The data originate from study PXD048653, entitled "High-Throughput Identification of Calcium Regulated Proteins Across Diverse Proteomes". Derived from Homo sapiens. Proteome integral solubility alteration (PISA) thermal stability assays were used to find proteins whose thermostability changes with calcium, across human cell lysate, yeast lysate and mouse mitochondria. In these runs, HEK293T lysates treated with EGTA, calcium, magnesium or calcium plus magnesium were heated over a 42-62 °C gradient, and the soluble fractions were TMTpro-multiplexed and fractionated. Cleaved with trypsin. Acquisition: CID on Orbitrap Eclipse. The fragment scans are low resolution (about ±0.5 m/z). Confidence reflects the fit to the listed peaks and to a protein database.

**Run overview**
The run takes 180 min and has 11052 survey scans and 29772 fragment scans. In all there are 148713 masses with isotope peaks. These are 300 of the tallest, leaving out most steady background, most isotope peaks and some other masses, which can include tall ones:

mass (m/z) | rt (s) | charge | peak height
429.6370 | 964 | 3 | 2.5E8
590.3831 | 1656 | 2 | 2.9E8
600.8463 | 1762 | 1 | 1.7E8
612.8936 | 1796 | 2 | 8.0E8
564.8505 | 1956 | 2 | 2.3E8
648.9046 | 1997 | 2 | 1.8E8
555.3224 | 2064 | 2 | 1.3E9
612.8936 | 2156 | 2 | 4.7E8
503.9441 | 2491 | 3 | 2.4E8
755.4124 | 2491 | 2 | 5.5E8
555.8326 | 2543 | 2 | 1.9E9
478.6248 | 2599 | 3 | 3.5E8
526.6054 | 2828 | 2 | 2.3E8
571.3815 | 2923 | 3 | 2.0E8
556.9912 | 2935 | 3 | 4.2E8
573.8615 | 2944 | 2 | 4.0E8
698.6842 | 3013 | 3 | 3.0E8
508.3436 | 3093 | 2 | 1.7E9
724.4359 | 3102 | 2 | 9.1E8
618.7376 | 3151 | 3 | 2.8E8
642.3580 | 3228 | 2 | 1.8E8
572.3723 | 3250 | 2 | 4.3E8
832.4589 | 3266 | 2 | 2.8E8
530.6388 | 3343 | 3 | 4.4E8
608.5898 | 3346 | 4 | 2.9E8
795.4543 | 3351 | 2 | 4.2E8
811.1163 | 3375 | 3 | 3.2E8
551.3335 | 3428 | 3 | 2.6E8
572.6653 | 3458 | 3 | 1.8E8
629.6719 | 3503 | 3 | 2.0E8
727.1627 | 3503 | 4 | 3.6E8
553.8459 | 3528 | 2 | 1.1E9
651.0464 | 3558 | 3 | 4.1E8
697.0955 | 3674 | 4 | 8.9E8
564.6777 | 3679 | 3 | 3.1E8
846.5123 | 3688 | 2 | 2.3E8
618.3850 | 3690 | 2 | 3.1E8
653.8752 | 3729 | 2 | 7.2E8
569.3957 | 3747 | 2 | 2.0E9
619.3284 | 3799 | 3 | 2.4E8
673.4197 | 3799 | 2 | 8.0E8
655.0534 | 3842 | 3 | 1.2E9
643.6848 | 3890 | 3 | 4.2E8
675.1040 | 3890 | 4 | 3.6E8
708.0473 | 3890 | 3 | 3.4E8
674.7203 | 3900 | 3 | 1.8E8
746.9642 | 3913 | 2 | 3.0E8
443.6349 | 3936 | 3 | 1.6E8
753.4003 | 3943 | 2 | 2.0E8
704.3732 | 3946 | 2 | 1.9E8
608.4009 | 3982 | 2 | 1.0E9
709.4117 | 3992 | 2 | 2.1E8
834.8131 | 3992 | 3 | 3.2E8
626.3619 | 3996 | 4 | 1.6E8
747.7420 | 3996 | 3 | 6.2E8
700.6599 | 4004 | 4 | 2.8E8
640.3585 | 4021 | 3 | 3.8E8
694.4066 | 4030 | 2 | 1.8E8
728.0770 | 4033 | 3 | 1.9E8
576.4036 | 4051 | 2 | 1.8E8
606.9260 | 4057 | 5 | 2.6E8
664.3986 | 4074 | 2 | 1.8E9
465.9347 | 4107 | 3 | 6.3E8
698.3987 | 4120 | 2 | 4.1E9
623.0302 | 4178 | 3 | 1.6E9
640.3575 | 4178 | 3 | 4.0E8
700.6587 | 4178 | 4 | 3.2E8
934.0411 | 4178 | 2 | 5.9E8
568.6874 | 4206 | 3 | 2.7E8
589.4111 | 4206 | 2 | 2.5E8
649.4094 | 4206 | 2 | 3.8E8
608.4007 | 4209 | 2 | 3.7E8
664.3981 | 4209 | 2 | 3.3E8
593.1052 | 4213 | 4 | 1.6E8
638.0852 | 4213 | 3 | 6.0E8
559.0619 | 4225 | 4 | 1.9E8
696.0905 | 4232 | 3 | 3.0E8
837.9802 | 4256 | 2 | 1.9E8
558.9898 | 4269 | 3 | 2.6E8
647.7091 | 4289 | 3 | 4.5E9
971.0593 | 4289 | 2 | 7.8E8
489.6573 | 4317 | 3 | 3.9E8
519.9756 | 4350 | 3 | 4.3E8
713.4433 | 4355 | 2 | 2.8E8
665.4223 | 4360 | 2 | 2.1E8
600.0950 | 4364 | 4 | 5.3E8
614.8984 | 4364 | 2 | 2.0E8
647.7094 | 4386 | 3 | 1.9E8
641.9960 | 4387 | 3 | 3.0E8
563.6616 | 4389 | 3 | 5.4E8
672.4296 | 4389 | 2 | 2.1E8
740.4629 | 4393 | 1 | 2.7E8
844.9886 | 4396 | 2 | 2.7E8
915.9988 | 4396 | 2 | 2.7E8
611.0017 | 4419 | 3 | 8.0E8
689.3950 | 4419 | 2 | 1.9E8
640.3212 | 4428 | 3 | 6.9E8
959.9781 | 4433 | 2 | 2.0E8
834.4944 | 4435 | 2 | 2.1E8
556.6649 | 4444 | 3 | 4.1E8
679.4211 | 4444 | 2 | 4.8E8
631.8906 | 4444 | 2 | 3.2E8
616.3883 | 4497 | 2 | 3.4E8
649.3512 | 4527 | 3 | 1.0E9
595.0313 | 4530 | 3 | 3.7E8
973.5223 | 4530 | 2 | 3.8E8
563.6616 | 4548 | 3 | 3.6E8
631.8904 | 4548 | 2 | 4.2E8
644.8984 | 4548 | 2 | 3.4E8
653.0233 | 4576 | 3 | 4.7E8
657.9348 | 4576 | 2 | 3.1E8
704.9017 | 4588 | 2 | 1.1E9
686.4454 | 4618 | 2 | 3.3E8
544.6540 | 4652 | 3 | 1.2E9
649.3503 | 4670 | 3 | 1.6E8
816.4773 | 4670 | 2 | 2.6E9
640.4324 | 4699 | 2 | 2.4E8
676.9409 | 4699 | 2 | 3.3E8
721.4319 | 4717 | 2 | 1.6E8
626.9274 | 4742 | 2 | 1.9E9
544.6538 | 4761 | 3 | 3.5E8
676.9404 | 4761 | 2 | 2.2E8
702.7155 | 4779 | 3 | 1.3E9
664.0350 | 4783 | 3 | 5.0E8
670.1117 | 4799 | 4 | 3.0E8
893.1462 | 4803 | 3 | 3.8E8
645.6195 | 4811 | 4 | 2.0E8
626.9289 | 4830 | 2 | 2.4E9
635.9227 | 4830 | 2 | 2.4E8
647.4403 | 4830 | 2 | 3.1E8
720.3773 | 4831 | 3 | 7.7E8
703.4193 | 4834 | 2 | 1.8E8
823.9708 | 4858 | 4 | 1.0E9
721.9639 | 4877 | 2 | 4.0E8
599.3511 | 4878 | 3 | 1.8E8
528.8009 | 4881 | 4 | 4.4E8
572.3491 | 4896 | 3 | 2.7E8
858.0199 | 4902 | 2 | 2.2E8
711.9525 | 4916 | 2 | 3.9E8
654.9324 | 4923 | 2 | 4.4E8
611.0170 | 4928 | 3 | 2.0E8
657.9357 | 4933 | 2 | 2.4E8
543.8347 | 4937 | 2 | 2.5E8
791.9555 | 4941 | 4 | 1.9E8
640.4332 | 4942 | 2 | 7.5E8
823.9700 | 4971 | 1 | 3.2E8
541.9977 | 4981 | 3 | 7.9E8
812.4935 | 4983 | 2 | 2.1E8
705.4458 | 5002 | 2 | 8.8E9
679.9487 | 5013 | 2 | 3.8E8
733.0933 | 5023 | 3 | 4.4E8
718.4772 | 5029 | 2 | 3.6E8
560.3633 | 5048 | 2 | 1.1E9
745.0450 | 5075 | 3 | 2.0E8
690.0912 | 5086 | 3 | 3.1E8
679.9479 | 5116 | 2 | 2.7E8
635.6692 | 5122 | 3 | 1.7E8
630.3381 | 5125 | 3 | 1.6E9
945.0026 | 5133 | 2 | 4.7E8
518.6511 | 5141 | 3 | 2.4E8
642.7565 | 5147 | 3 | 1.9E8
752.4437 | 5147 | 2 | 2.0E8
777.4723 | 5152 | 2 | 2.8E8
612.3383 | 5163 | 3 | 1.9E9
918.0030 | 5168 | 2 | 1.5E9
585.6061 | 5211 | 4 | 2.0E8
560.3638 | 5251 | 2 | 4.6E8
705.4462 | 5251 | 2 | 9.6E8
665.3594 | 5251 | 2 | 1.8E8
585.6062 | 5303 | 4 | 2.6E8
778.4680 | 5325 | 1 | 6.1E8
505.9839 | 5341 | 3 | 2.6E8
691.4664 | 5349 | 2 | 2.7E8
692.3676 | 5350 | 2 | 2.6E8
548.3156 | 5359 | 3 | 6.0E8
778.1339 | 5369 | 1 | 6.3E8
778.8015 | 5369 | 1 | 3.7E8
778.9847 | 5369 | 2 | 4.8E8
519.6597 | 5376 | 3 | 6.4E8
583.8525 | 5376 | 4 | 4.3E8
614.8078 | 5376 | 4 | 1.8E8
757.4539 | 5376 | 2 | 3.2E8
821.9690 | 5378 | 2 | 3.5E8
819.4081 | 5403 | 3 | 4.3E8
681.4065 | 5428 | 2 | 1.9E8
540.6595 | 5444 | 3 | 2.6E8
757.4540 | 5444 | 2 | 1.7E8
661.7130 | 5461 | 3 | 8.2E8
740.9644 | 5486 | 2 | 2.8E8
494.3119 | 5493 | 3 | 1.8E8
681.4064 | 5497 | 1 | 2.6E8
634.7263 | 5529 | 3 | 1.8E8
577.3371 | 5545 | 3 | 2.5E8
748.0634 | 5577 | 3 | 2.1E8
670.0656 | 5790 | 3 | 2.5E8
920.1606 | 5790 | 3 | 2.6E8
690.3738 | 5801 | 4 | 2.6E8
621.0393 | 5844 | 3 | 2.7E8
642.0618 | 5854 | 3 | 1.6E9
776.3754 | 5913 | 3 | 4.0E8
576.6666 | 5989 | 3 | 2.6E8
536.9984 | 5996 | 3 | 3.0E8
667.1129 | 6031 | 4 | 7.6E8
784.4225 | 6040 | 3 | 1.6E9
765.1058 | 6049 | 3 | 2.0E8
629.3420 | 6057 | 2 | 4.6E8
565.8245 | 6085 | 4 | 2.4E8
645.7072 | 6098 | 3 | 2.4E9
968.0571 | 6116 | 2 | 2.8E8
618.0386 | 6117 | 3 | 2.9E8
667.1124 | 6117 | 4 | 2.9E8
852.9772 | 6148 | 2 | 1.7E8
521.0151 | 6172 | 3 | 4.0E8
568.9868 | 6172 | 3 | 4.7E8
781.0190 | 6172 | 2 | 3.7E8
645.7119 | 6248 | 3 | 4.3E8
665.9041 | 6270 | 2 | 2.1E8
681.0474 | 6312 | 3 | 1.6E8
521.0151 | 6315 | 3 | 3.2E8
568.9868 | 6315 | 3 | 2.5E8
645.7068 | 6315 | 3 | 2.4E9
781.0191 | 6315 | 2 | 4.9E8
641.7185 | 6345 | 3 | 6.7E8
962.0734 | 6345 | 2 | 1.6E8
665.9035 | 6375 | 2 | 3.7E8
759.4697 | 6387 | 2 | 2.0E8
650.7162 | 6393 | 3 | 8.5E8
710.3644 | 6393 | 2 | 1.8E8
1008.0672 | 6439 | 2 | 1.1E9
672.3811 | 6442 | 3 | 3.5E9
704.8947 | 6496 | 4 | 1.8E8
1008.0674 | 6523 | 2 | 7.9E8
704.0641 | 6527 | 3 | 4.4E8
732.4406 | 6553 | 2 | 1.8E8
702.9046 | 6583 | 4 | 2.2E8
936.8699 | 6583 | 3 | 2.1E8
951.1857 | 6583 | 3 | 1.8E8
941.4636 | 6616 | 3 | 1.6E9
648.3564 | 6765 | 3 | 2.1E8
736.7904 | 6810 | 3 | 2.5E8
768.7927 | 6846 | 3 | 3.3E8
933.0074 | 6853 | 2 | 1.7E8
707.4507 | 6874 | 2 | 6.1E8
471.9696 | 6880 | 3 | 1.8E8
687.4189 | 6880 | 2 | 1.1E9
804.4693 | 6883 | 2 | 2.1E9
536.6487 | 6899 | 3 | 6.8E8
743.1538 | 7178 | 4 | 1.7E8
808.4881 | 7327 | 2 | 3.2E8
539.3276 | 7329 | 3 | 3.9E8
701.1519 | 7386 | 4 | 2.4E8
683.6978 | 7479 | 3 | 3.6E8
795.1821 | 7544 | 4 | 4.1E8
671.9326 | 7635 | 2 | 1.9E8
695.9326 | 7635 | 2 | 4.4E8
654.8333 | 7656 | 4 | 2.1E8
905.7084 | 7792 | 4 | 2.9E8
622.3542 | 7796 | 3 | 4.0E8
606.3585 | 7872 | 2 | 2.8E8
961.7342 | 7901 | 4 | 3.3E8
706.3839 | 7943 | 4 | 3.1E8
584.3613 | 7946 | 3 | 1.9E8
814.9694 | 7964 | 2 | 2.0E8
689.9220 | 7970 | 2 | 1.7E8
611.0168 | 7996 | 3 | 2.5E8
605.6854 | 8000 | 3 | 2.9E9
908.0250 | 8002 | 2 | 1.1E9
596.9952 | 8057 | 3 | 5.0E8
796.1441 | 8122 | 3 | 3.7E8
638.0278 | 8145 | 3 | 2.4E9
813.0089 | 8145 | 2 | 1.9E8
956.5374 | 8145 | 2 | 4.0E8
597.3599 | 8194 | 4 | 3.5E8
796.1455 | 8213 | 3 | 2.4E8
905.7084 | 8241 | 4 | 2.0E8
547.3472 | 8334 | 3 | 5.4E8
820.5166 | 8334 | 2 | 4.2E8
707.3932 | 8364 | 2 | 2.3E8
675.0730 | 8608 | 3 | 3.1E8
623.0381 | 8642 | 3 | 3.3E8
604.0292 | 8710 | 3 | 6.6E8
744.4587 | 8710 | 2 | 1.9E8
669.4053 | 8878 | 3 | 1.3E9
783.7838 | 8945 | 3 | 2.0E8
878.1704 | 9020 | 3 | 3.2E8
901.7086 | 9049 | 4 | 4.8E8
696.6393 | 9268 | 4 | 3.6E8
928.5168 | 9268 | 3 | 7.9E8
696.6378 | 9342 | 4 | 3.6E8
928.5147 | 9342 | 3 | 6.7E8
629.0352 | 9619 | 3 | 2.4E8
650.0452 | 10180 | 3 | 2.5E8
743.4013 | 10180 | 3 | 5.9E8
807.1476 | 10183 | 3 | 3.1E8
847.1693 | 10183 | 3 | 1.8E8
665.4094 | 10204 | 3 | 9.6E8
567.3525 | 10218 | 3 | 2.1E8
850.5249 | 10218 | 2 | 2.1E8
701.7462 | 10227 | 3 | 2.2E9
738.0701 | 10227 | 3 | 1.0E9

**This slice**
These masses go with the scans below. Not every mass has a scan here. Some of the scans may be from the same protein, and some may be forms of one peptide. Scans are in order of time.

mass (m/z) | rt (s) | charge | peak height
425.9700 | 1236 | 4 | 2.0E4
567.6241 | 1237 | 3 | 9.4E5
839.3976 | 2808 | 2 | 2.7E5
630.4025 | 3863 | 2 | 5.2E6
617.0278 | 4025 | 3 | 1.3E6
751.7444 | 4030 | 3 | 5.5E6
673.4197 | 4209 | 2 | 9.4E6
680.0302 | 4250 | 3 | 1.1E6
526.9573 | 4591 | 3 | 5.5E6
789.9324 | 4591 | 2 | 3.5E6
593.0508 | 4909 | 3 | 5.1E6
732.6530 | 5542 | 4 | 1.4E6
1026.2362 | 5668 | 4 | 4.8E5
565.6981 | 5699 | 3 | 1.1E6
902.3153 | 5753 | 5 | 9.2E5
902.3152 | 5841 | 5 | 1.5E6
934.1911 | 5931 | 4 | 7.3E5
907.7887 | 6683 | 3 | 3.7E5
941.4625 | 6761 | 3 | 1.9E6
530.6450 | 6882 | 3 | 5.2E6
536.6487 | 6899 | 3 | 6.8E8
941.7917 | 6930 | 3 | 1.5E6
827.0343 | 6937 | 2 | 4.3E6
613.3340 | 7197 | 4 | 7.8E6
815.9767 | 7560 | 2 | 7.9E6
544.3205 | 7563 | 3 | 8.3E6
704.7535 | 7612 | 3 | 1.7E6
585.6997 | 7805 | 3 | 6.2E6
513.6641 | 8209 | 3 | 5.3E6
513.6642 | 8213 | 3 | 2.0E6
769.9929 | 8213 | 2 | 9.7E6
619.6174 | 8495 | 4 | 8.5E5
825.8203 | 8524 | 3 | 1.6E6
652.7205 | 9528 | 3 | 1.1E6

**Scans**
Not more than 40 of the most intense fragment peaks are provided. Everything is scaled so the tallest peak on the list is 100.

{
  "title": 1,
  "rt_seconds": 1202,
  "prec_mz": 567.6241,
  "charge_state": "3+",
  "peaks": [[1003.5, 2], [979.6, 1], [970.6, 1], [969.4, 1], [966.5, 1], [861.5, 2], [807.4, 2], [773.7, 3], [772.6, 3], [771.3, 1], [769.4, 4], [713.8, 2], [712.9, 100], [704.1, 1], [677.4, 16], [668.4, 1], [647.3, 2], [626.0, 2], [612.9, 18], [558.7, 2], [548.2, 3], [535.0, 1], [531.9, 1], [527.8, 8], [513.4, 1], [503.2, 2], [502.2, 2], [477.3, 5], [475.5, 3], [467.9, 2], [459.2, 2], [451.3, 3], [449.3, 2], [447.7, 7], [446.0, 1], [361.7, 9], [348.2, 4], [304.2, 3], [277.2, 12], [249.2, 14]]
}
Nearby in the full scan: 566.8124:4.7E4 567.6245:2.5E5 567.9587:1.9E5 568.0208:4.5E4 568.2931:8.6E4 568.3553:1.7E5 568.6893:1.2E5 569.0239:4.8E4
Possible peptides:
- YLAEVAC[Carbamidomethyl]GDDRK[TMTpro] | 99%
Interpreted peaks: a2 249.2; b2 277.2; y2 2+ 304.2; b3 348.2; y3 2+ 361.7; y5 2+ 447.7; y1 451.3; y10 3+ 475.5; b4 477.3; y6 2+ 527.8; y8 2+ 612.9; y9 2+ 677.4; y10 2+ 712.9; y11 2+ 769.4; b7 807.4

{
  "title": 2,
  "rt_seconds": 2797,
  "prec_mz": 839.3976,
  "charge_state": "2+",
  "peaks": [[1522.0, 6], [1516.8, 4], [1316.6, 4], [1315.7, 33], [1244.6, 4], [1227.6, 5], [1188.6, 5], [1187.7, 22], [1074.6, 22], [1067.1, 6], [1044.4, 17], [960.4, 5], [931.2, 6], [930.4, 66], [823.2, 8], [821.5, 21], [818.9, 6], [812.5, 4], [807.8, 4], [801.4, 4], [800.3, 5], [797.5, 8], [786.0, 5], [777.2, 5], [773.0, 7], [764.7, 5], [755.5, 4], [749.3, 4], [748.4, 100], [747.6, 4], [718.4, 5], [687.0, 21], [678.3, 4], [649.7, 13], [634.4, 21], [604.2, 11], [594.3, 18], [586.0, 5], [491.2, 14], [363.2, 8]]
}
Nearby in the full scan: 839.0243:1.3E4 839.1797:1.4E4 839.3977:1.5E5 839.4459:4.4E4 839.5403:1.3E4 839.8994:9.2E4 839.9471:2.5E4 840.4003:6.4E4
Possible peptides:
- [TMTpro]-TDLNPDNLQGGDD | 99%
Interpreted peaks: y4 363.2; y5 491.2; y6 604.2; b3 634.4; y7 718.4; b4 748.4; b4 isotope 749.3; y9 930.4; y9 isotope 931.2; b6 960.4; y10 1044.4; b7 1074.6; b8 1187.7; b8 isotope 1188.6; b9 1315.7; b9 isotope 1316.6; a12 1516.8

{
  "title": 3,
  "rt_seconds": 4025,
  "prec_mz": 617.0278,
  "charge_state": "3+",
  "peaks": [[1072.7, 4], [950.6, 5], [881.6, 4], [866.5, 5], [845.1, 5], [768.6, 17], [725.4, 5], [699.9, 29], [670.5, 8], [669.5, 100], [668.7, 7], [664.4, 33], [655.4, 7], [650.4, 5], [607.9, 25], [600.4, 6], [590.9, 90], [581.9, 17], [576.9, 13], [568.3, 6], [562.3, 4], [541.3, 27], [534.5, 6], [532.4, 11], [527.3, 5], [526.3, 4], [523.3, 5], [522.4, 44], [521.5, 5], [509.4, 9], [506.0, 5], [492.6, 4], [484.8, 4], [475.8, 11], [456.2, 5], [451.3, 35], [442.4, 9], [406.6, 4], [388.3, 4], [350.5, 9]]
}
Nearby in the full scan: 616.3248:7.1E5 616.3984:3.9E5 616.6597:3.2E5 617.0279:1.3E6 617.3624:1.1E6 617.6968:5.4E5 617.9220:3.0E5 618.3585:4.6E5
Possible peptides:
- EYK[TMTpro]AGDLVFAK[TMTpro] | 99%
Interpreted peaks: y1 451.3; b6-H2O 2+ 475.8; b6 2+ 484.8; y2 522.4; y2 isotope 523.3; y7 2+ 527.3; b7-H2O 2+ 532.4; b7 2+ 541.3; b8-H2O 2+ 581.9; b8 2+ 590.9; b9-H2O 2+ 655.4; b9 2+ 664.4; y3 669.5; y3 isotope 670.5; b10 2+ 699.9; b3 725.4; y4 768.6; y5 881.6; b6-H2O 950.6

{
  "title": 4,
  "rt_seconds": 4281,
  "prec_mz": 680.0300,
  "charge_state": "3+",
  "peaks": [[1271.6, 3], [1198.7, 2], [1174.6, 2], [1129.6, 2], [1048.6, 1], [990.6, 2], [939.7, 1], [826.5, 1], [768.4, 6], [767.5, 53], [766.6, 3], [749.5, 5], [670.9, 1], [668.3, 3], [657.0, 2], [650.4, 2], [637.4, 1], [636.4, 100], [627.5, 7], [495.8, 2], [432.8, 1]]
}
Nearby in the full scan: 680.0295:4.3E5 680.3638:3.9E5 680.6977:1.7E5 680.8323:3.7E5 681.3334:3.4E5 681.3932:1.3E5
Possible peptides:
- [TMTpro]-YLSVPPSPNISTSESR | 90%
Interpreted peaks: y9 2+ 495.8; y12-H2O 2+ 627.5; y12 2+ 636.4; b3 668.3; b4-H2O 749.5; b4 767.5; b4 isotope 768.4; y9 990.6; b7 1048.6; y11 1174.6; y12 1271.6

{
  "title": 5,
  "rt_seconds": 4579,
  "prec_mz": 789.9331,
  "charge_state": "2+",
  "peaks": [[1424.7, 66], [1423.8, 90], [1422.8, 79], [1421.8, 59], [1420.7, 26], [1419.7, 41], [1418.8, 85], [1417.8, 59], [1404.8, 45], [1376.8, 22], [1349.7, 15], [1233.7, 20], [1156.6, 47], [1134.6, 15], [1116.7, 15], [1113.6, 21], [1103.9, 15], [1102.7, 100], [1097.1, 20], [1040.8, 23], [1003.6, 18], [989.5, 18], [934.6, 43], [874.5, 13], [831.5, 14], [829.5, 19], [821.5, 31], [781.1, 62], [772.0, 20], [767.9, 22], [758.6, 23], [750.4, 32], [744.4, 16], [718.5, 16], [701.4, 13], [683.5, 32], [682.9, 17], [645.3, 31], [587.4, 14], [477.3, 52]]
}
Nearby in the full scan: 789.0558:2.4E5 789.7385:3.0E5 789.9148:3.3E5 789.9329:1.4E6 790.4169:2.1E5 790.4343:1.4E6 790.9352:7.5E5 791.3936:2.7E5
Possible peptides:
- [TMTpro]-GDLC[Carbamidomethyl]AISLVGNR | 99%
Interpreted peaks: b2 477.3; y6 645.3; b4 750.4; y7 758.6; prec-H2O 2+ 781.1; b5 821.5; y8 829.5; b6 934.6; y9 989.5; b7-H2O 1003.6; y10 1102.7; b8-H2O 1116.7; b8 1134.6; b9 1233.7; a11 1376.8; b11 1404.8

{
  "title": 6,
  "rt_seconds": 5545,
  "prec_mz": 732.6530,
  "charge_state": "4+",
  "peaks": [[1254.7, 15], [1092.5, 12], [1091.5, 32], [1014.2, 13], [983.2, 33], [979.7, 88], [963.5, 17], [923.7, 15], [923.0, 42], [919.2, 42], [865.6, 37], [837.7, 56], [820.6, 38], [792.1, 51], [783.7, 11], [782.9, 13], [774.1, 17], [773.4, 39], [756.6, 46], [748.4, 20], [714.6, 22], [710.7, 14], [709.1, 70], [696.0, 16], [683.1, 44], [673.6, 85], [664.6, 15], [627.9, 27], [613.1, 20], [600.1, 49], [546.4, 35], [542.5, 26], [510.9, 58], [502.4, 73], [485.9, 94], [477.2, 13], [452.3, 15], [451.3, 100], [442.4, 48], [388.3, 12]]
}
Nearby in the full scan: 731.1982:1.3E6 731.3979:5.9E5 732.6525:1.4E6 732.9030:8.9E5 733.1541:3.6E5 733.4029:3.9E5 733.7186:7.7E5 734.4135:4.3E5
Possible peptides:
- [TMTpro]-TIDNSQGAYQEAFDISK[TMTpro]K[TMTpro] | 99%
Interpreted peaks: y2 2+ 442.4; y1 451.3; y1 isotope 452.3; y3 2+ 485.9; y4 2+ 542.5; y5 2+ 600.1; y10 3+ 613.1; b9 2+ 627.9; y6 2+ 673.6; b10-H2O 2+ 683.1; y7 2+ 709.1; b4 748.4; b11 2+ 756.6; y8 2+ 773.4; b12-H2O 2+ 782.9; b12 2+ 792.1; y9 2+ 837.7; b13 2+ or y2-H2O 865.6; y10 2+ 919.2; b14 2+ 923.0; b6 963.5; b15 2+ 979.7; y12 2+ 983.2; b16-H2O 2+ 1014.2; b8 1091.5; b8 isotope 1092.5; b9 1254.7

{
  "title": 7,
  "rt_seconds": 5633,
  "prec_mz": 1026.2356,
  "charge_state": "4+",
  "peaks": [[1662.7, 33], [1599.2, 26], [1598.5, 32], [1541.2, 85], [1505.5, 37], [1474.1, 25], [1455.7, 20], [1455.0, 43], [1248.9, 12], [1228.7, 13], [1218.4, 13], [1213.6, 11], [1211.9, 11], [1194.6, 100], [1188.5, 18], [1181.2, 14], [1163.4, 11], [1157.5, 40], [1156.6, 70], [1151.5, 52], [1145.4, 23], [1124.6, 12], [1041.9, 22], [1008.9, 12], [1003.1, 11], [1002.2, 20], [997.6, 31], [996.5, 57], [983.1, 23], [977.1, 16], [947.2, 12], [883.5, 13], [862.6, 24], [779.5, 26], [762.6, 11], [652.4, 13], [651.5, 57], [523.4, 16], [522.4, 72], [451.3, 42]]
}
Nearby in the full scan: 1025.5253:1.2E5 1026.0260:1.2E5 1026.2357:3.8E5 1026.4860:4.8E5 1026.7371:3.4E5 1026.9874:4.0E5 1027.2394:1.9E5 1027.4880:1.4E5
Possible peptides:
- [TMTpro]-NGEDYIC[Carbamidomethyl]PNC[Carbamidomethyl]TILQVQDETHSETADQQEAK[TMTpro] | 90%
Interpreted peaks: y1 451.3; y2 522.4; y2 isotope 523.4; y3 651.5; y3 isotope 652.4; y4-NH3 762.6; y4 779.5; b5 883.5; y14 2+ 947.2; b6 996.5; b6 isotope 997.6; y15-H2O 2+ 1002.2; b15 2+ 1041.9; y17 2+ 1124.6; b7 1156.6; b7 isotope 1157.5; b17 2+ 1163.4; y18 2+ 1181.2; y8 1194.6; y19-H2O 2+ or y29 3+ 1228.7; b22 2+ 1455.0; y23 2+ 1474.1; b23 2+ 1505.5; b25 2+ 1598.5; b26 2+ 1662.7

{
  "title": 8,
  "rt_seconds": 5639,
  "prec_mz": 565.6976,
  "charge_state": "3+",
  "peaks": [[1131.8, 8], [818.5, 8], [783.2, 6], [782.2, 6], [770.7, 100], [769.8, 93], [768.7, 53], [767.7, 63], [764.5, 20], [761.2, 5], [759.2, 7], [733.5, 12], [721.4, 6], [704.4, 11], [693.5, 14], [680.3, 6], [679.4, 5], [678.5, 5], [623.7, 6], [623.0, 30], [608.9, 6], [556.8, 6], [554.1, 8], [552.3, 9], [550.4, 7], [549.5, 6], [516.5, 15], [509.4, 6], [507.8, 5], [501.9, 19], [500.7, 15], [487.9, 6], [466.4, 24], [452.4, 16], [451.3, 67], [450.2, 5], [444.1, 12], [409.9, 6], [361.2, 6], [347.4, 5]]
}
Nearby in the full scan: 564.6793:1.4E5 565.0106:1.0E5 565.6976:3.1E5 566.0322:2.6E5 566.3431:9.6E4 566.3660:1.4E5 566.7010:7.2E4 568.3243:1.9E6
Possible peptides:
- [TMTpro]-RFIPLAELK[TMTpro] | 99%
Interpreted peaks: y3 2+ 347.4; b3 2+ 361.2; b4 2+ 409.9; y1 451.3; y1 isotope 452.4; b5 2+ 466.4; y6 2+ 487.9; b6 2+ 501.9; y8-H2O 2+ 608.9; b8 2+ 623.0; y3 693.5; b3-NH3 704.4; b3 721.4; y4 764.5; b4 818.5; b7 1131.8

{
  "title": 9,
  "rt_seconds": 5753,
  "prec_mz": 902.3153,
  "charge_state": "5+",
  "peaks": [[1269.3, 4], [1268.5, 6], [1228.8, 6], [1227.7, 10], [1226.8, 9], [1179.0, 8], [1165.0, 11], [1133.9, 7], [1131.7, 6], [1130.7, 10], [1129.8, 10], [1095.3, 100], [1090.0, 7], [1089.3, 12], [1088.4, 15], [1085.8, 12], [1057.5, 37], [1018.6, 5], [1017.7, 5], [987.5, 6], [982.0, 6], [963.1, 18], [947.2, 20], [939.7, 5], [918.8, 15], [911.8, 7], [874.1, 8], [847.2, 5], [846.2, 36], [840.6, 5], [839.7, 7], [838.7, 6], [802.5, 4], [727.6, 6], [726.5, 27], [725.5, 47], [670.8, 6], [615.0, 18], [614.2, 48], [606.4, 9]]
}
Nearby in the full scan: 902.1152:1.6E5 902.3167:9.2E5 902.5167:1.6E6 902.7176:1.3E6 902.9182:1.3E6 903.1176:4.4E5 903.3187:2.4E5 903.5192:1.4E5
Possible peptides:
- [TMTpro]-ETAPVSQPENK[TMTpro]PESK[TMTpro]PGPVGPELPPGHIPIQVIR | 90%
Interpreted peaks: b3 606.4; y11 2+ 614.2; y6 725.5; y6 isotope 726.5; b5 802.5; y7 838.7; b7 1017.7; y10 1129.8; y11 1226.8; b15 2+ 1268.5

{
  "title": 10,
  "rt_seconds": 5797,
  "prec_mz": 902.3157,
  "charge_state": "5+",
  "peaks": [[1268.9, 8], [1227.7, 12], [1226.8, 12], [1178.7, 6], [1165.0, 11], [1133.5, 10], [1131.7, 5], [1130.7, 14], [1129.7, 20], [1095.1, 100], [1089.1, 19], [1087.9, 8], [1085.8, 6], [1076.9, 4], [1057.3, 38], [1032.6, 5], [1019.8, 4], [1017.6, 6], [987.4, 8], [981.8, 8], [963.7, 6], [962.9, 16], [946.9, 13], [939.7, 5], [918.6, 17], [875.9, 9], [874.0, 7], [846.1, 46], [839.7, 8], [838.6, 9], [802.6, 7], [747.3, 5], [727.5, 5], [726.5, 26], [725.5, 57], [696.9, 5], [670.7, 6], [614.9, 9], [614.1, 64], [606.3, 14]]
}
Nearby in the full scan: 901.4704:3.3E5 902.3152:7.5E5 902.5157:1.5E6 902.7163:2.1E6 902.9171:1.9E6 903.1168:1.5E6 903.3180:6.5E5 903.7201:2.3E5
The same precursor as scan 9. Shared peaks include scan 9's b3, b5, b7, y6, y7, y10, y11 and y11 2+.
Possible peptides:
- [TMTpro]-ETAPVSQPENK[TMTpro]PESK[TMTpro]PGPVGPELPPGHIPIQVIR | 90%
Interpreted peaks: b3 606.3; y11 2+ 614.1; y12 2+ 670.7; y6 725.5; y6 isotope 726.5; b5 802.6; y7 838.6; b19 3+ 962.9; b20 3+ 981.8; y19 2+ 987.4; b7 1017.6; y9 1032.6; b22 3+ 1057.3; b23 3+ 1095.1; y10 1129.7; y10 isotope 1130.7; y11 1226.8

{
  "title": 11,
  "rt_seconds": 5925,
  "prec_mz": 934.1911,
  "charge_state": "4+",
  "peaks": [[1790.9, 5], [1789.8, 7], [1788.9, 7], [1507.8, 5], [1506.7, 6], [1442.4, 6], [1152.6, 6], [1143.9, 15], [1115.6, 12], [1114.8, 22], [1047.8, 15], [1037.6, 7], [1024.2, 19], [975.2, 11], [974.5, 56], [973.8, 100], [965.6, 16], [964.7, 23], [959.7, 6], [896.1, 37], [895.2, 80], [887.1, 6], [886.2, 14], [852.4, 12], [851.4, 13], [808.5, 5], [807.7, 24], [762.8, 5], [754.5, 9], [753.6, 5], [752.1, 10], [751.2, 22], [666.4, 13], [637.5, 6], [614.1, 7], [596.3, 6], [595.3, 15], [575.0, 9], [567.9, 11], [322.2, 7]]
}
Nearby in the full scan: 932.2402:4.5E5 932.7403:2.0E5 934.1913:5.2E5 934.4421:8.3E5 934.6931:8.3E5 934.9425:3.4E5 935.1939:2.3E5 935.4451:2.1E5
Possible peptides:
- [TMTpro]-DRWEEAGPPSALSSSAPGQGPEADGQWASADFR | 90%
Interpreted peaks: y2 322.2; b7 2+ 575.0; y5 595.3; y5 isotope 596.3; y6 666.4; b11 2+ 751.2; b12 2+ 807.7; b13 2+ 851.4; y17 2+ 895.2; y19 2+ or b16 2+ 973.8; y9 1037.6; b19 2+ 1114.8; y10 1152.6; y14 1506.7; y14 isotope 1507.8; y17 1788.9; y17 isotope 1789.8

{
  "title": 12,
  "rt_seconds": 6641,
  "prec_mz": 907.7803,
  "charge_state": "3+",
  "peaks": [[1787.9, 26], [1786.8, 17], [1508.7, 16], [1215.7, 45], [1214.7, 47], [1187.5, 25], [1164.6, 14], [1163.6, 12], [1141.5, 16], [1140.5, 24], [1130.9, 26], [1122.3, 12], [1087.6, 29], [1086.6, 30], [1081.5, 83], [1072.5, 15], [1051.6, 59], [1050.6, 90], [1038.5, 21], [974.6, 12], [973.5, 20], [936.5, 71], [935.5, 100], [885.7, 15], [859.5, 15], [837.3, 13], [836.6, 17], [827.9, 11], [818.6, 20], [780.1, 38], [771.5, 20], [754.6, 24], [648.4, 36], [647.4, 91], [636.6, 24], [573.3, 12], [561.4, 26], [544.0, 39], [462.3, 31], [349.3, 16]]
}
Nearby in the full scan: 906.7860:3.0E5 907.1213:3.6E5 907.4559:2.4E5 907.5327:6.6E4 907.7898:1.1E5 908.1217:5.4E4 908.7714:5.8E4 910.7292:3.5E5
Possible peptides:
- [TMTpro]-DLNPDNLQGGDDLDPNYVLSSR | 99%
Interpreted peaks: y3 349.3; y4 462.3; b7 2+ 544.0; y5 561.4; b9 2+ 636.6; b3 647.4; b3 isotope 648.4; y14 2+ 754.6; b12 2+ 780.1; y15 2+ 818.6; b13-H2O 2+ or b13-NH3 2+ 827.9; b13 2+ 836.6; b5 859.5; y8 935.5; y8 isotope 936.5; b6 973.5; b6 isotope 974.6; y19 2+ 1038.5; y9 1050.6; y9 isotope 1051.6; b17 2+ 1081.5; b7 1086.6; b18 2+ 1130.9; y10 1163.6; b19 2+ 1187.5; b8 1214.7; b8 isotope 1215.7; b14 1786.8

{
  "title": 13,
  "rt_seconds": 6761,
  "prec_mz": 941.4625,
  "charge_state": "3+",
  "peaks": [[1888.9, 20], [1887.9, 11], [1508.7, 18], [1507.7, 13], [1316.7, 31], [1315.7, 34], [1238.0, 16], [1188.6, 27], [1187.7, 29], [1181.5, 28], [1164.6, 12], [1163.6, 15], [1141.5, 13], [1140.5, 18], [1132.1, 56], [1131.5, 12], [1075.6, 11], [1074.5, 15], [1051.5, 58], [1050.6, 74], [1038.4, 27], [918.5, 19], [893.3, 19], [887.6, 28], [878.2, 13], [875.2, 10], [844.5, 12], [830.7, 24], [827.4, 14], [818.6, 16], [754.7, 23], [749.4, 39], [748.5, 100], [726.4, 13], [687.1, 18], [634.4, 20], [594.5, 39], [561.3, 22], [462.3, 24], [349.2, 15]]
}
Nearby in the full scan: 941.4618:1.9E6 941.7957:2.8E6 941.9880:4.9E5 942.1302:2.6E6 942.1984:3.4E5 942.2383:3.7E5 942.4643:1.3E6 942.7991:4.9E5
Compared with scan 12, the neutral mass is about 101.05 Da heavier. Shared peaks include scan 12's y3, y4, y5, y9, y10, y14 2+, y15 2+ and y19 2+. Shifted by that mass, divided by the ion's charge: scan 12's b3 to 748.5 (b4 here), b6 to 1074.5 (b7 here), b7 to 1187.7 (b8 here), b7 2+ to 594.5 (b8 2+ here), b8 to 1315.7 (b9 here).
Possible peptides:
- [TMTpro]-TDLNPDNLQGGDDLDPNYVLSSR | 99%
Interpreted peaks: y3 349.2; y4 462.3; y5 561.3; b8 2+ 594.5; b3 634.4; b10 2+ 687.1; b4 748.5; b4 isotope 749.4; y14 2+ 754.7; y15 2+ 818.6; b5-H2O 827.4; b13 2+ 830.7; y16 2+ 875.2; b14-H2O 2+ 878.2; y8-NH3 918.5; y19 2+ 1038.4; y9 1050.6; y9 isotope 1051.5; b7 1074.5; b7 isotope 1075.6; b18 2+ 1131.5; y10 1163.6; y10 isotope 1164.6; b19 2+ 1181.5; b8 1187.7; b8 isotope 1188.6; b20 2+ 1238.0; b9 1315.7; b9 isotope 1316.7; y14 1507.7; b15 1887.9

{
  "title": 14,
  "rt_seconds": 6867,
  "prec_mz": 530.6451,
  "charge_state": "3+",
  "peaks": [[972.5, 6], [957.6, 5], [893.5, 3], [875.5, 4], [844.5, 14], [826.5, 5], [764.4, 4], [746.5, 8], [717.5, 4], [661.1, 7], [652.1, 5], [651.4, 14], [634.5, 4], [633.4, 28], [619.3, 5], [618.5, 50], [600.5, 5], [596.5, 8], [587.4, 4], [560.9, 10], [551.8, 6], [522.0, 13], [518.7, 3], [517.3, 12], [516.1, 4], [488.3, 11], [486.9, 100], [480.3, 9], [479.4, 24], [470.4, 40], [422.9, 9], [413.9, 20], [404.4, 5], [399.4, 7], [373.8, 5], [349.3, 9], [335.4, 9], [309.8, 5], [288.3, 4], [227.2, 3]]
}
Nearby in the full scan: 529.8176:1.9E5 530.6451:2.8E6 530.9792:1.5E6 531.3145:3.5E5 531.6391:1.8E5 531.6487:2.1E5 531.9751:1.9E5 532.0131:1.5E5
Possible peptides: unassigned

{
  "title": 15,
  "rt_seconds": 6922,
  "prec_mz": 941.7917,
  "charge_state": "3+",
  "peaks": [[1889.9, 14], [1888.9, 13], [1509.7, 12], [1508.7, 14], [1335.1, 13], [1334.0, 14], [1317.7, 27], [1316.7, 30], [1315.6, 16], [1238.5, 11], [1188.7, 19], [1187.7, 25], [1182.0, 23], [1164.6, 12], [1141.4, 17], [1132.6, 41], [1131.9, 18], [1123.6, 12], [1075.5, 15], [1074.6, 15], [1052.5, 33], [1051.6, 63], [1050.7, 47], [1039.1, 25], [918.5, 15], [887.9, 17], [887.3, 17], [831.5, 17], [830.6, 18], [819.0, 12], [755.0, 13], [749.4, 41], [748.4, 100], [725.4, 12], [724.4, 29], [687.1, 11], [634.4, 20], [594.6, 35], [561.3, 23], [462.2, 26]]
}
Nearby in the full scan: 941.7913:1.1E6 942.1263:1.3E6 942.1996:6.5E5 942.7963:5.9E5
Relative to scan 13, this peptide measures about 0.99 Da heavier. Recurring here: that scan's b9, b10 2+, b13 2+, b18 2+, y4, y5, y14 2+ and y15 2+.
Possible peptides:
- [TMTpro]-TDLNPDNLQGGDDLDPN[Deamidated]YVLSSR | 85%
- none of these | 15%
Interpreted peaks: y4 462.2; y5 561.3; b8 2+ 594.6; b3 634.4; b10 2+ 687.1; y6 724.4; y6 isotope 725.4; b4 748.4; b4 isotope 749.4; y14 2+ 755.0; y15 2+ 819.0; b13 2+ 830.6; b14 2+ 887.3; y8-H2O 918.5; b17 2+ 1050.7; y9 1051.6; y9 isotope 1052.5; b7 1074.6; b18 2+ 1131.9; y10 1164.6; b19 2+ 1182.0; b8 1187.7; b8 isotope 1188.7; b20 2+ 1238.5; b9 1315.6; y14 1508.7; y14 isotope 1509.7

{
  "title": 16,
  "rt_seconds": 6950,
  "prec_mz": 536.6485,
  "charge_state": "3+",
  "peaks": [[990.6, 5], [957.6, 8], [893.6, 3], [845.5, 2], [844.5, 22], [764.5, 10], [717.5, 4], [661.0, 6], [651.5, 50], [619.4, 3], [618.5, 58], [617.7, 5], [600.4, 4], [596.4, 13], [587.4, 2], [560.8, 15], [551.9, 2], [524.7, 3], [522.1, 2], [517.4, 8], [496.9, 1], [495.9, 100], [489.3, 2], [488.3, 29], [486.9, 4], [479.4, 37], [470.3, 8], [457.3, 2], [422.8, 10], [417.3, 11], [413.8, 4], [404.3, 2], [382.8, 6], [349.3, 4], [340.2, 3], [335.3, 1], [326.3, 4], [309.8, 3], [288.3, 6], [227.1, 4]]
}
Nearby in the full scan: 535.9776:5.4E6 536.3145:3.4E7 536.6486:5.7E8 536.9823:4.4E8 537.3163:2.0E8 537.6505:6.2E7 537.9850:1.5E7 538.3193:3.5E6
Possible peptides:
- [TMTpro]-VLTPELYAELR | 99%
Interpreted peaks: y2 288.3; b3 2+ 309.8; y5 2+ 326.3; y6 2+ 382.8; b1 404.3; b5-H2O 2+ 413.8; y3 417.3; b5 2+ 422.8; y4-H2O or b6-H2O 2+ 470.3; b6 2+ 479.4; y8-H2O 2+ 486.9; y4 488.3; y8 2+ 495.9; b2 517.4; b7-H2O 2+ 551.9; b7 2+ 560.8; b8 2+ 596.4; b3-H2O 600.4; b3 618.5; b3 isotope 619.4; y5 651.5; b9 2+ 661.0; b10 2+ 717.5; y6 764.5; b5 844.5; b5 isotope 845.5; y7 893.6; b6 957.6; y8 990.6

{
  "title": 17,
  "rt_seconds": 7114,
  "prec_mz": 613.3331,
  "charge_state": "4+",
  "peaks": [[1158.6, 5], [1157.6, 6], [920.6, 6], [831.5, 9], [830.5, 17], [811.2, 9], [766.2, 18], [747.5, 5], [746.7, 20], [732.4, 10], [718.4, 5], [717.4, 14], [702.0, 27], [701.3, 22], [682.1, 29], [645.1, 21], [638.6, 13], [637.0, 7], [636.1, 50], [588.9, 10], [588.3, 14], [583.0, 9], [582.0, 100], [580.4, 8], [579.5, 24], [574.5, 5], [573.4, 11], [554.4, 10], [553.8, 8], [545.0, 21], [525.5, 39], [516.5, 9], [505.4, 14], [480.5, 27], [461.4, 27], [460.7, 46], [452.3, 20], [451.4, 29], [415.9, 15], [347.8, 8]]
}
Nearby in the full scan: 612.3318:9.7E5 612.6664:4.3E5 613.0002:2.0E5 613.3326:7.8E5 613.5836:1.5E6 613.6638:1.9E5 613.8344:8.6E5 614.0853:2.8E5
Possible peptides:
- [TMTpro]-VTPDIEESLLEPENEK[TMTpro] | 99%
Interpreted peaks: y3 2+ 347.8; b5 2+ 415.9; y1 451.4; y5 2+ 460.7; b6 2+ 480.5; b2 505.4; y6 2+ 525.5; b7 2+ 545.0; b8-H2O 2+ 579.5; y7 2+ 582.0; b8 2+ 588.3; b9-H2O 2+ 636.1; y8 2+ 638.6; b9 2+ 645.1; y9 2+ 682.1; b10 2+ 701.3; b4 717.4; b4 isotope 718.4; y10 2+ 746.7; b11 2+ 766.2; y11 2+ 811.2; b5 830.5; b5 isotope 831.5; y5 920.6; b8-H2O 1157.6; b8-H2O isotope 1158.6

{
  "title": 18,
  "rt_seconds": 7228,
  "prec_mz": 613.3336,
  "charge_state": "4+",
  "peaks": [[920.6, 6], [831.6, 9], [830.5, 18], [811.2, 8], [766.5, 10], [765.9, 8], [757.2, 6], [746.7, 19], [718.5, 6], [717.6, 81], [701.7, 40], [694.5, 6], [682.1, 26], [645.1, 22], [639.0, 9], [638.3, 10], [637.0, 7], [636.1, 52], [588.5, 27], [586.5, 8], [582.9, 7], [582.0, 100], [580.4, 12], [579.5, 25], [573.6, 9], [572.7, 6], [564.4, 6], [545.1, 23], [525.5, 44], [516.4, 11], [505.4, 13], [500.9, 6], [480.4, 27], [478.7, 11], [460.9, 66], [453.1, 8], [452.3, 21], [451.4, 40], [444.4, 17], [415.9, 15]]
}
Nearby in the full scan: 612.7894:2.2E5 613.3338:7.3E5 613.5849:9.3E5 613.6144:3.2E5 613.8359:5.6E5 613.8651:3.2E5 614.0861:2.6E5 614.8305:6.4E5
Same precursor as scan 17, but 2 min later. Shared peaks include that scan's y5, y5 2+, y6 2+, y7 2+, y8 2+, y9 2+, y10 2+ and y11 2+.
Possible peptides:
- [TMTpro]-VTPDIEESLLEPENEK[TMTpro] | 99%
Interpreted peaks: y1 451.4; y5 2+ 460.9; b2 505.4; y6 2+ 525.5; b8-H2O 2+ 579.5; y2 580.4; y7 2+ 582.0; b8 2+ 588.5; b9-H2O 2+ 636.1; y8 2+ 638.3; b9 2+ 645.1; y9 2+ 682.1; y3 694.5; b10 2+ 701.7; b4 717.6; b4 isotope 718.5; y10 2+ 746.7; b11-H2O 2+ 757.2; b11 2+ 765.9; y11 2+ 811.2; b5 830.5; b5 isotope 831.6; y5 920.6

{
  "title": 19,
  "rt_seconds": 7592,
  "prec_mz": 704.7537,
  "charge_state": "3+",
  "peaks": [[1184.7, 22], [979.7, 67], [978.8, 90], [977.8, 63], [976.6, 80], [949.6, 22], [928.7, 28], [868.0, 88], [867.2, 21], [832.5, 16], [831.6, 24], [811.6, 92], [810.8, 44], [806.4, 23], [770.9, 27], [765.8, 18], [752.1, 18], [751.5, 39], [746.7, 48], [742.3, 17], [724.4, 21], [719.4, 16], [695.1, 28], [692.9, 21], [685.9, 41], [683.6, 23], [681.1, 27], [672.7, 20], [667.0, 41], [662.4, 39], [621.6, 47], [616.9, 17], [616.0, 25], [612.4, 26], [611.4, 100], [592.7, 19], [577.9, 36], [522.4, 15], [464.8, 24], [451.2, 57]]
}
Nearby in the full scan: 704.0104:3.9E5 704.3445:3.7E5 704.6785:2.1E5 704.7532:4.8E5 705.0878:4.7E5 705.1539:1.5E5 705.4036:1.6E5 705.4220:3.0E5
Possible peptides:
- [TMTpro]-RLQLLPESFIC[Carbamidomethyl]K[TMTpro] | 99%
Interpreted peaks: y1 451.2; b5 2+ 464.8; b7 2+ 577.9; y7 2+ 592.7; y2 611.4; y2 isotope 612.4; b8 2+ 621.6; b9-H2O 2+ 685.9; b9 2+ 695.1; y3 724.4; b10 2+ 751.5; b11 2+ 831.6; b5 928.7; y7 1184.7

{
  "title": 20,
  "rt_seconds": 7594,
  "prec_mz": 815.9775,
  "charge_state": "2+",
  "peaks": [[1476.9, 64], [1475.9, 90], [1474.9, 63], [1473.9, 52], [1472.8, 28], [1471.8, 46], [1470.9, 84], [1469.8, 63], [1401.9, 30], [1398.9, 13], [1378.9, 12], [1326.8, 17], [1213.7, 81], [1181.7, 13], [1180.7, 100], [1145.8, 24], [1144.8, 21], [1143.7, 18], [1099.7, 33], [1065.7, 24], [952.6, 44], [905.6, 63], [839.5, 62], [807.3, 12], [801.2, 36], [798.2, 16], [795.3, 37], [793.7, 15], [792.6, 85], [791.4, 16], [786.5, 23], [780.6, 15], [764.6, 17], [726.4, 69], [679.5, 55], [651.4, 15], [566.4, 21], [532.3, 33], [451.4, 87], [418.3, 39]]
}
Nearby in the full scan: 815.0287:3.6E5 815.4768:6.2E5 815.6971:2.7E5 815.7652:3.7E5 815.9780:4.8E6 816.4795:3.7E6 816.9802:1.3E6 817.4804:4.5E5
Possible peptides:
- [TMTpro]-LNFILC[Carbamidomethyl]DK[TMTpro] | 99%
Interpreted peaks: b1 418.3; y1 451.4; b2 532.3; y2 566.4; a3 651.4; b3 679.5; y3 726.4; a4 764.6; b4 792.6; b4 isotope 793.7; prec-H2O 2+ 807.3; y4 839.5; b5 905.6; y5 952.6; b6 1065.7; y6 1099.7; b7 1180.7; b7 isotope 1181.7; y7 1213.7

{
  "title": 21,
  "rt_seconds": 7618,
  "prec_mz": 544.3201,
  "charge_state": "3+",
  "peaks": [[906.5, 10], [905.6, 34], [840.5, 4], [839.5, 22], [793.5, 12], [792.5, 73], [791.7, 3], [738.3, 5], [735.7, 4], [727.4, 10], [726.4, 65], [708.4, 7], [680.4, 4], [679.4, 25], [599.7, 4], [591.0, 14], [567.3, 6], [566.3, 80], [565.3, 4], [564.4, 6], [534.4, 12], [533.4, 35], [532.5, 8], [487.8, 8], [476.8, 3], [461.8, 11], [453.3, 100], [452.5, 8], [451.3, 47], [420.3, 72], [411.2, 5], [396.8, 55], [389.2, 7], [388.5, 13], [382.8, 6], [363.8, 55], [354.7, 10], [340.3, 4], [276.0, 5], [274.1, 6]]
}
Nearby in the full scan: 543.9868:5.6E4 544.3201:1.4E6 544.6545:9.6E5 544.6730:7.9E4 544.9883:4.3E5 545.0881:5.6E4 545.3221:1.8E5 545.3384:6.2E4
The same neutral mass as scan 20, in a different charge state and at about the same time. Shared peaks include that scan's b3, b4, b5, y1, y2, y3 and y4.
Possible peptides:
- [TMTpro]-LNFILC[Carbamidomethyl]DK[TMTpro] | 99%
Interpreted peaks: y3 2+ 363.8; b4 2+ 396.8; y4 2+ 420.3; y1 451.3; y1 isotope 452.5; b5 2+ 453.3; y5 2+ 476.8; b6 2+ 533.4; y2 566.3; y2 isotope 567.3; b7 2+ 591.0; b3 679.4; b3 isotope 680.4; y3-H2O 708.4; y3 726.4; y3 isotope 727.4; b4 792.5; b4 isotope 793.5; y4 839.5; y4 isotope 840.5; b5 905.6; b5 isotope 906.5

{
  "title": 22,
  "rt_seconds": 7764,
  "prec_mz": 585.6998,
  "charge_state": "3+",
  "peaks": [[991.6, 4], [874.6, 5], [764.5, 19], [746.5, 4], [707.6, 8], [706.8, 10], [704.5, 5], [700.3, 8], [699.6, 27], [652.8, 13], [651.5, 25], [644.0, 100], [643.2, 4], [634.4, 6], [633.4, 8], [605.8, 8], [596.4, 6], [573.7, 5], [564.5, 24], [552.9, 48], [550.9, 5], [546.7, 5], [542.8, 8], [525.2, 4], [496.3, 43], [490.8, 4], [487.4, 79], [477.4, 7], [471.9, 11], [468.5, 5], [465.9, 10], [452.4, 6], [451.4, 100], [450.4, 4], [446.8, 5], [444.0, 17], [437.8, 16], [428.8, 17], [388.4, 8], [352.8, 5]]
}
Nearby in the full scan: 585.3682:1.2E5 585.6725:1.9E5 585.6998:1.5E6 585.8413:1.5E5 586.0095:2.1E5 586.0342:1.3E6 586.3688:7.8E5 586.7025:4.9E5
Possible peptides:
- [TMTpro]-TNLASTVLSLK[TMTpro] | 99%
Interpreted peaks: b6-H2O 2+ 437.8; b6 2+ 446.8; y1 451.4; y1 isotope 452.4; b7-H2O 2+ 487.4; b7 2+ 496.3; b8 2+ 552.9; y2 564.5; b9 2+ 596.4; b3 633.4; b10-H2O 2+ 644.0; y3 651.5; b10 2+ 652.8; b4 704.5; y4-H2O 746.5; y4 764.5; b6-H2O 874.6; b7 991.6

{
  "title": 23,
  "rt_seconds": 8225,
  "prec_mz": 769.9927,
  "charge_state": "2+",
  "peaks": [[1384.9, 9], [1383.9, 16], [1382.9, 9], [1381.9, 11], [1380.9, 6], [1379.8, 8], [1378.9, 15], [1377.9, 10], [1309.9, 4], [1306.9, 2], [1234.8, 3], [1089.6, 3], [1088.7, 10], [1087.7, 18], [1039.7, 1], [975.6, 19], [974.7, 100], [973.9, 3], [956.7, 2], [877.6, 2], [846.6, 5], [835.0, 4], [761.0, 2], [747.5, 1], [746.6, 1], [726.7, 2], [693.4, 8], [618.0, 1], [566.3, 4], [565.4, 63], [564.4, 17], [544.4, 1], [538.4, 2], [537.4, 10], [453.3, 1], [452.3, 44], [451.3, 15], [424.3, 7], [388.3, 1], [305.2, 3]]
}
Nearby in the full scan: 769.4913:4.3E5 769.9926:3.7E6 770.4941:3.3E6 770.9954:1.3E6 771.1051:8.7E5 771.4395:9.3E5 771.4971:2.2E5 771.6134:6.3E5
Compared with scan 8, the neutral mass is about 156.10 Da lighter. Recurring here: that scan's y1 and y3. Moved by the same mass: scan 8's b3 to 565.4 (b2 here), b7 to 975.6 (b6 here).
Possible peptides:
- [TMTpro]-FIPLAELK[TMTpro] | 99%
Interpreted peaks: a1 424.3; y1 451.3; b1 452.3; b1 isotope 453.3; a2 537.4; y2 564.4; b2 565.4; b2 isotope 566.3; y3 693.4; prec-H2O 2+ 761.0; b5 846.6; y5 877.6; y6-H2O 956.7; y6 974.7; b6 975.6; y7 1087.7

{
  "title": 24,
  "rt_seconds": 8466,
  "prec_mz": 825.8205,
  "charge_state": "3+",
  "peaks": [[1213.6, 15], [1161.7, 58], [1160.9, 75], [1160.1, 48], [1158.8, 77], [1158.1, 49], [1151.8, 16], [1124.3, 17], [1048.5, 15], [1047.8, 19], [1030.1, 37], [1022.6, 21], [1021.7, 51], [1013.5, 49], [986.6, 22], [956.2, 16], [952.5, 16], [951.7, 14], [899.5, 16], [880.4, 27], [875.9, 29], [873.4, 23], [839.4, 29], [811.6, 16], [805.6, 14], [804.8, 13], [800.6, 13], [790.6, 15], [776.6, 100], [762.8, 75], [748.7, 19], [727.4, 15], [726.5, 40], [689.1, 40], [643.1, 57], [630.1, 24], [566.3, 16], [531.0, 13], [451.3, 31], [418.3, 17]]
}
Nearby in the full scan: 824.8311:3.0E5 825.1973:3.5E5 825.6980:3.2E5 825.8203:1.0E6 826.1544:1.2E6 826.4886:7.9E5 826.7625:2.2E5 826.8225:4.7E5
Against scan 20, the neutral mass is about 844.50 Da heavier. Shared peaks include scan 20's b1, y1, y2, y3, y4, y5 and y7.
Possible peptides:
- [TMTpro]-ISPDK[TMTpro]LNFILC[Carbamidomethyl]DK[TMTpro] | 99%
Interpreted peaks: b1 418.3; y1 451.3; y2 566.3; b7 2+ 689.1; y3 726.5; y3 isotope 727.4; b8 2+ 762.8; y4 839.4; b10 2+ 875.9; y9 2+ 880.4; y5 952.5; y11 2+ 986.6; b12 2+ 1013.5; y7 1213.6

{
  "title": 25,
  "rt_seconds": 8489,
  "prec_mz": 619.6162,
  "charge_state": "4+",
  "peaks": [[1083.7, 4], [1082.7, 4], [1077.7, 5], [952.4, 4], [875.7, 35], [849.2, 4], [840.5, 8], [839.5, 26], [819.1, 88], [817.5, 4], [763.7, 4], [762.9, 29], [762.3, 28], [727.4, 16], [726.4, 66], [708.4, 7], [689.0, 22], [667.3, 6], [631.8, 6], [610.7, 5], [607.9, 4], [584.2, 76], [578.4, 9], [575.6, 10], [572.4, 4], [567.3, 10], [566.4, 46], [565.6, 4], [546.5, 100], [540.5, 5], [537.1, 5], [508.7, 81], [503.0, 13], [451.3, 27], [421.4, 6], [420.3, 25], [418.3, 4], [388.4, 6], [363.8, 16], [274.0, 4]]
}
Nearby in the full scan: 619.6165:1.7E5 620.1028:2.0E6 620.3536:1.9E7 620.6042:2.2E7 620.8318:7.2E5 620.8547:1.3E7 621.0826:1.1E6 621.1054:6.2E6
The same neutral mass as scan 24, in a different charge state and at about the same time. Recurring here: that scan's b7 2+, b8 2+, b10 2+, y1, y2, y3, y4 and y5.
Possible peptides:
- [TMTpro]-ISPDK[TMTpro]LNFILC[Carbamidomethyl]DK[TMTpro] | 99%
Interpreted peaks: y3 2+ 363.8; b1 418.3; y4 2+ 420.3; y1 451.3; y2 566.4; y2 isotope 567.3; b5 2+ 575.6; b6 2+ 631.8; b7 2+ 689.0; y3-H2O 708.4; y3 726.4; y3 isotope 727.4; b8 2+ 762.9; b9 2+ 819.1; y4 839.5; y4 isotope 840.5; b10 2+ 875.7; y5 952.4; y6-NH3 1082.7

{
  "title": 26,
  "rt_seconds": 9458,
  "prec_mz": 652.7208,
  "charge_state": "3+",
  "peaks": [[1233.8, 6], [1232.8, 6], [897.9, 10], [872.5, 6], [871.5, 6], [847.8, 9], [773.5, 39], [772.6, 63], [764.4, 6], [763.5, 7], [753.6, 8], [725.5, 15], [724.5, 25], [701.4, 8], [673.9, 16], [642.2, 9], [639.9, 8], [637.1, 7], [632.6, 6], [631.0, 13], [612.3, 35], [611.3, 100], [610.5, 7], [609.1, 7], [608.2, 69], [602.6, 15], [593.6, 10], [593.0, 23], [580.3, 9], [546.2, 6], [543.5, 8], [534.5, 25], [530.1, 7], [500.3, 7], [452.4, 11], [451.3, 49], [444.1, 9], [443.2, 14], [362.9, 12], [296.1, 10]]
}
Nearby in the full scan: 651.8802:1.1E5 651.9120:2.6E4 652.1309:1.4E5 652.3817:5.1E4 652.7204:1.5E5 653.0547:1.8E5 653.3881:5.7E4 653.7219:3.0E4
Compared with scan 19, this peptide measures about 156.10 Da lighter. Recurring here: that scan's y1, y2, y3 and y7 2+. Shifted by that mass, divided by the ion's charge: that scan's b5 to 772.6 (b4 here), b7 2+ to 500.3 (b6 2+ here), b8 2+ to 543.5 (b7 2+ here), b11 2+ to 753.6 (b10 2+ here).
Possible peptides:
- [TMTpro]-LQLLPESFIC[Carbamidomethyl]K[TMTpro] | 99%
Interpreted peaks: y3 2+ 362.9; y1 451.3; y1 isotope 452.4; b6 2+ 500.3; b7-H2O 2+ 534.5; b7 2+ 543.5; b2 546.2; y7 2+ 593.0; b8-H2O 2+ 608.2; y2 611.3; y2 isotope 612.3; y3 724.5; y3 isotope 725.5; b10 2+ 753.6; b4 772.6; b4 isotope 773.5; y4 871.5; b8 1232.8; b8 isotope 1233.8

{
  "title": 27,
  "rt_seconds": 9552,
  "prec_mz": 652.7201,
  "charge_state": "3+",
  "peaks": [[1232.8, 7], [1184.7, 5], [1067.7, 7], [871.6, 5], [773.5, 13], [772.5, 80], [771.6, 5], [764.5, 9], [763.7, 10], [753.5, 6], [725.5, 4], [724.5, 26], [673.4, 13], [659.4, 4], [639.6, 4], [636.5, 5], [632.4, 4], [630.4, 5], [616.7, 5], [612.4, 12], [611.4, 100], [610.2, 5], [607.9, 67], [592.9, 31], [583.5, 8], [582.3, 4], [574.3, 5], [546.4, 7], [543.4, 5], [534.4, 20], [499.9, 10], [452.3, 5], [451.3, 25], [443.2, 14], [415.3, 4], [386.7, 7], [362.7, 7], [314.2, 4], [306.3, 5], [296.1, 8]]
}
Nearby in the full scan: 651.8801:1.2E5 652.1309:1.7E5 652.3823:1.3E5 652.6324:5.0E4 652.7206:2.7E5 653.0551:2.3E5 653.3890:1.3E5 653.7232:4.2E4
Same precursor as scan 26, but 2 min later. Shared peaks include scan 26's b8, b10 2+, y1, y2, y3, y3 2+, y4 and y7 2+.
Possible peptides:
- [TMTpro]-LQLLPESFIC[Carbamidomethyl]K[TMTpro] | 99%
Interpreted peaks: y2 2+ 306.3; y3 2+ 362.7; y1 451.3; y1 isotope 452.3; b6 2+ 499.9; b7-H2O 2+ 534.4; b7 2+ 543.4; b2 546.4; y7 2+ 592.9; b8-H2O 2+ 607.9; y2 611.4; y2 isotope 612.4; b3 659.4; b9 2+ 673.4; y3 724.5; y3 isotope 725.5; b10 2+ 753.5; b4 772.5; b4 isotope 773.5; y4 871.6; b7-H2O 1067.7; y7 1184.7; b8 1232.8

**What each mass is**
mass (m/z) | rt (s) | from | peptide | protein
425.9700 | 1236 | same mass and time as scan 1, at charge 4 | YLAEVAC[Carbamidomethyl]GDDRK[TMTpro] | YWHAQ
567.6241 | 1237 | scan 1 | YLAEVAC[Carbamidomethyl]GDDRK[TMTpro] | YWHAQ
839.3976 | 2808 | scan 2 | [TMTpro]-TDLNPDNLQGGDD | CKB
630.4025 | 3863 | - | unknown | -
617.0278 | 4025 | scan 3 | EYK[TMTpro]AGDLVFAK[TMTpro] | HDGFL3
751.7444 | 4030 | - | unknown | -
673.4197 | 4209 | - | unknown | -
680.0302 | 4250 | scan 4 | [TMTpro]-YLSVPPSPNISTSESR | DIDO1
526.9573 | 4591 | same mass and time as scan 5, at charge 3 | [TMTpro]-GDLC[Carbamidomethyl]AISLVGNR | EIF2D
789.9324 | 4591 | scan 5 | [TMTpro]-GDLC[Carbamidomethyl]AISLVGNR | EIF2D
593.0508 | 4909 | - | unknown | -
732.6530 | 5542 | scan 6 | [TMTpro]-TIDNSQGAYQEAFDISK[TMTpro]K[TMTpro] | YWHAQ
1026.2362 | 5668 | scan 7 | [TMTpro]-NGEDYIC[Carbamidomethyl]PNC[Carbamidomethyl]TILQVQDETHSETADQQEAK[TMTpro] | DIDO1
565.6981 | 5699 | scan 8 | [TMTpro]-RFIPLAELK[TMTpro] | THYN1
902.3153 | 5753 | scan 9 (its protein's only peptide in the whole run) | [TMTpro]-ETAPVSQPENK[TMTpro]PESK[TMTpro]PGPVGPELPPGHIPIQVIR | BAG3 (rests on one peptide)
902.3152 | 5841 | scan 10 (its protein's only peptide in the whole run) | [TMTpro]-ETAPVSQPENK[TMTpro]PESK[TMTpro]PGPVGPELPPGHIPIQVIR | BAG3 (rests on one peptide)
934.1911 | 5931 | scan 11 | [TMTpro]-DRWEEAGPPSALSSSAPGQGPEADGQWASADFR | DIDO1
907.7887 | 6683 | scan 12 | [TMTpro]-DLNPDNLQGGDDLDPNYVLSSR | CKB
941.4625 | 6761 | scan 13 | [TMTpro]-TDLNPDNLQGGDDLDPNYVLSSR | CKB
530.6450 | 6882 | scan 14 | unknown | -
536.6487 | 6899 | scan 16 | [TMTpro]-VLTPELYAELR | CKB
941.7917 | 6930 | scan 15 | [TMTpro]-TDLNPDNLQGGDDLDPN[Deamidated]YVLSSR | CKB
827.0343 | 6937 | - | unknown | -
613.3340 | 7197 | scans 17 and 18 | [TMTpro]-VTPDIEESLLEPENEK[TMTpro] | SAFB2
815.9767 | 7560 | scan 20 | [TMTpro]-LNFILC[Carbamidomethyl]DK[TMTpro] | HUS1
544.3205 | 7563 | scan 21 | [TMTpro]-LNFILC[Carbamidomethyl]DK[TMTpro] | HUS1
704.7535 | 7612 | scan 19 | [TMTpro]-RLQLLPESFIC[Carbamidomethyl]K[TMTpro] | FBXO7
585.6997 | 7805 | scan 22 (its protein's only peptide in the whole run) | [TMTpro]-TNLASTVLSLK[TMTpro] | DHX8 (rests on one peptide)
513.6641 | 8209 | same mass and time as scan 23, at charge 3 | [TMTpro]-FIPLAELK[TMTpro] | THYN1
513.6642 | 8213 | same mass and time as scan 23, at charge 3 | [TMTpro]-FIPLAELK[TMTpro] | THYN1
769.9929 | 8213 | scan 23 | [TMTpro]-FIPLAELK[TMTpro] | THYN1
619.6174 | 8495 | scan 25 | [TMTpro]-ISPDK[TMTpro]LNFILC[Carbamidomethyl]DK[TMTpro] | HUS1
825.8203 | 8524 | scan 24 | [TMTpro]-ISPDK[TMTpro]LNFILC[Carbamidomethyl]DK[TMTpro] | HUS1
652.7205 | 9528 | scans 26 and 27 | [TMTpro]-LQLLPESFIC[Carbamidomethyl]K[TMTpro] | FBXO7

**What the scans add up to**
- Scans 1 and 6: 2 peptides of 14-3-3 protein theta (YWHAQ, P27348). These scans cover residues 128-139 and 141-158 of its 245 residues.
- Scans 2, 12, 13, 15 and 16: 4 peptides of Creatine kinase B-type (CKB, P12277). These scans cover residues 33-43 and 108-130 of its 381 residues.
- Scans 4, 7 and 11: 3 peptides of Death-inducer obliterator 1 (DIDO1, Q9BTC0). These scans cover residues 310-339, 1024-1039 and 2039-2071 of its 2240 residues.
- Scans 8 and 23: 2 peptides of Thymocyte nuclear protein 1 (THYN1, Q9P016). These scans cover residues 171-179 of its 225 residues.
- Scans 19, 26 and 27: 2 peptides of F-box only protein 7 (FBXO7, Q9Y3I1). These scans cover residues 276-287 of its 522 residues.
- Scans 20, 21, 24 and 25: 2 peptides of Checkpoint protein HUS1 (HUS1, O60921). These scans cover residues 34-46 of its 280 residues.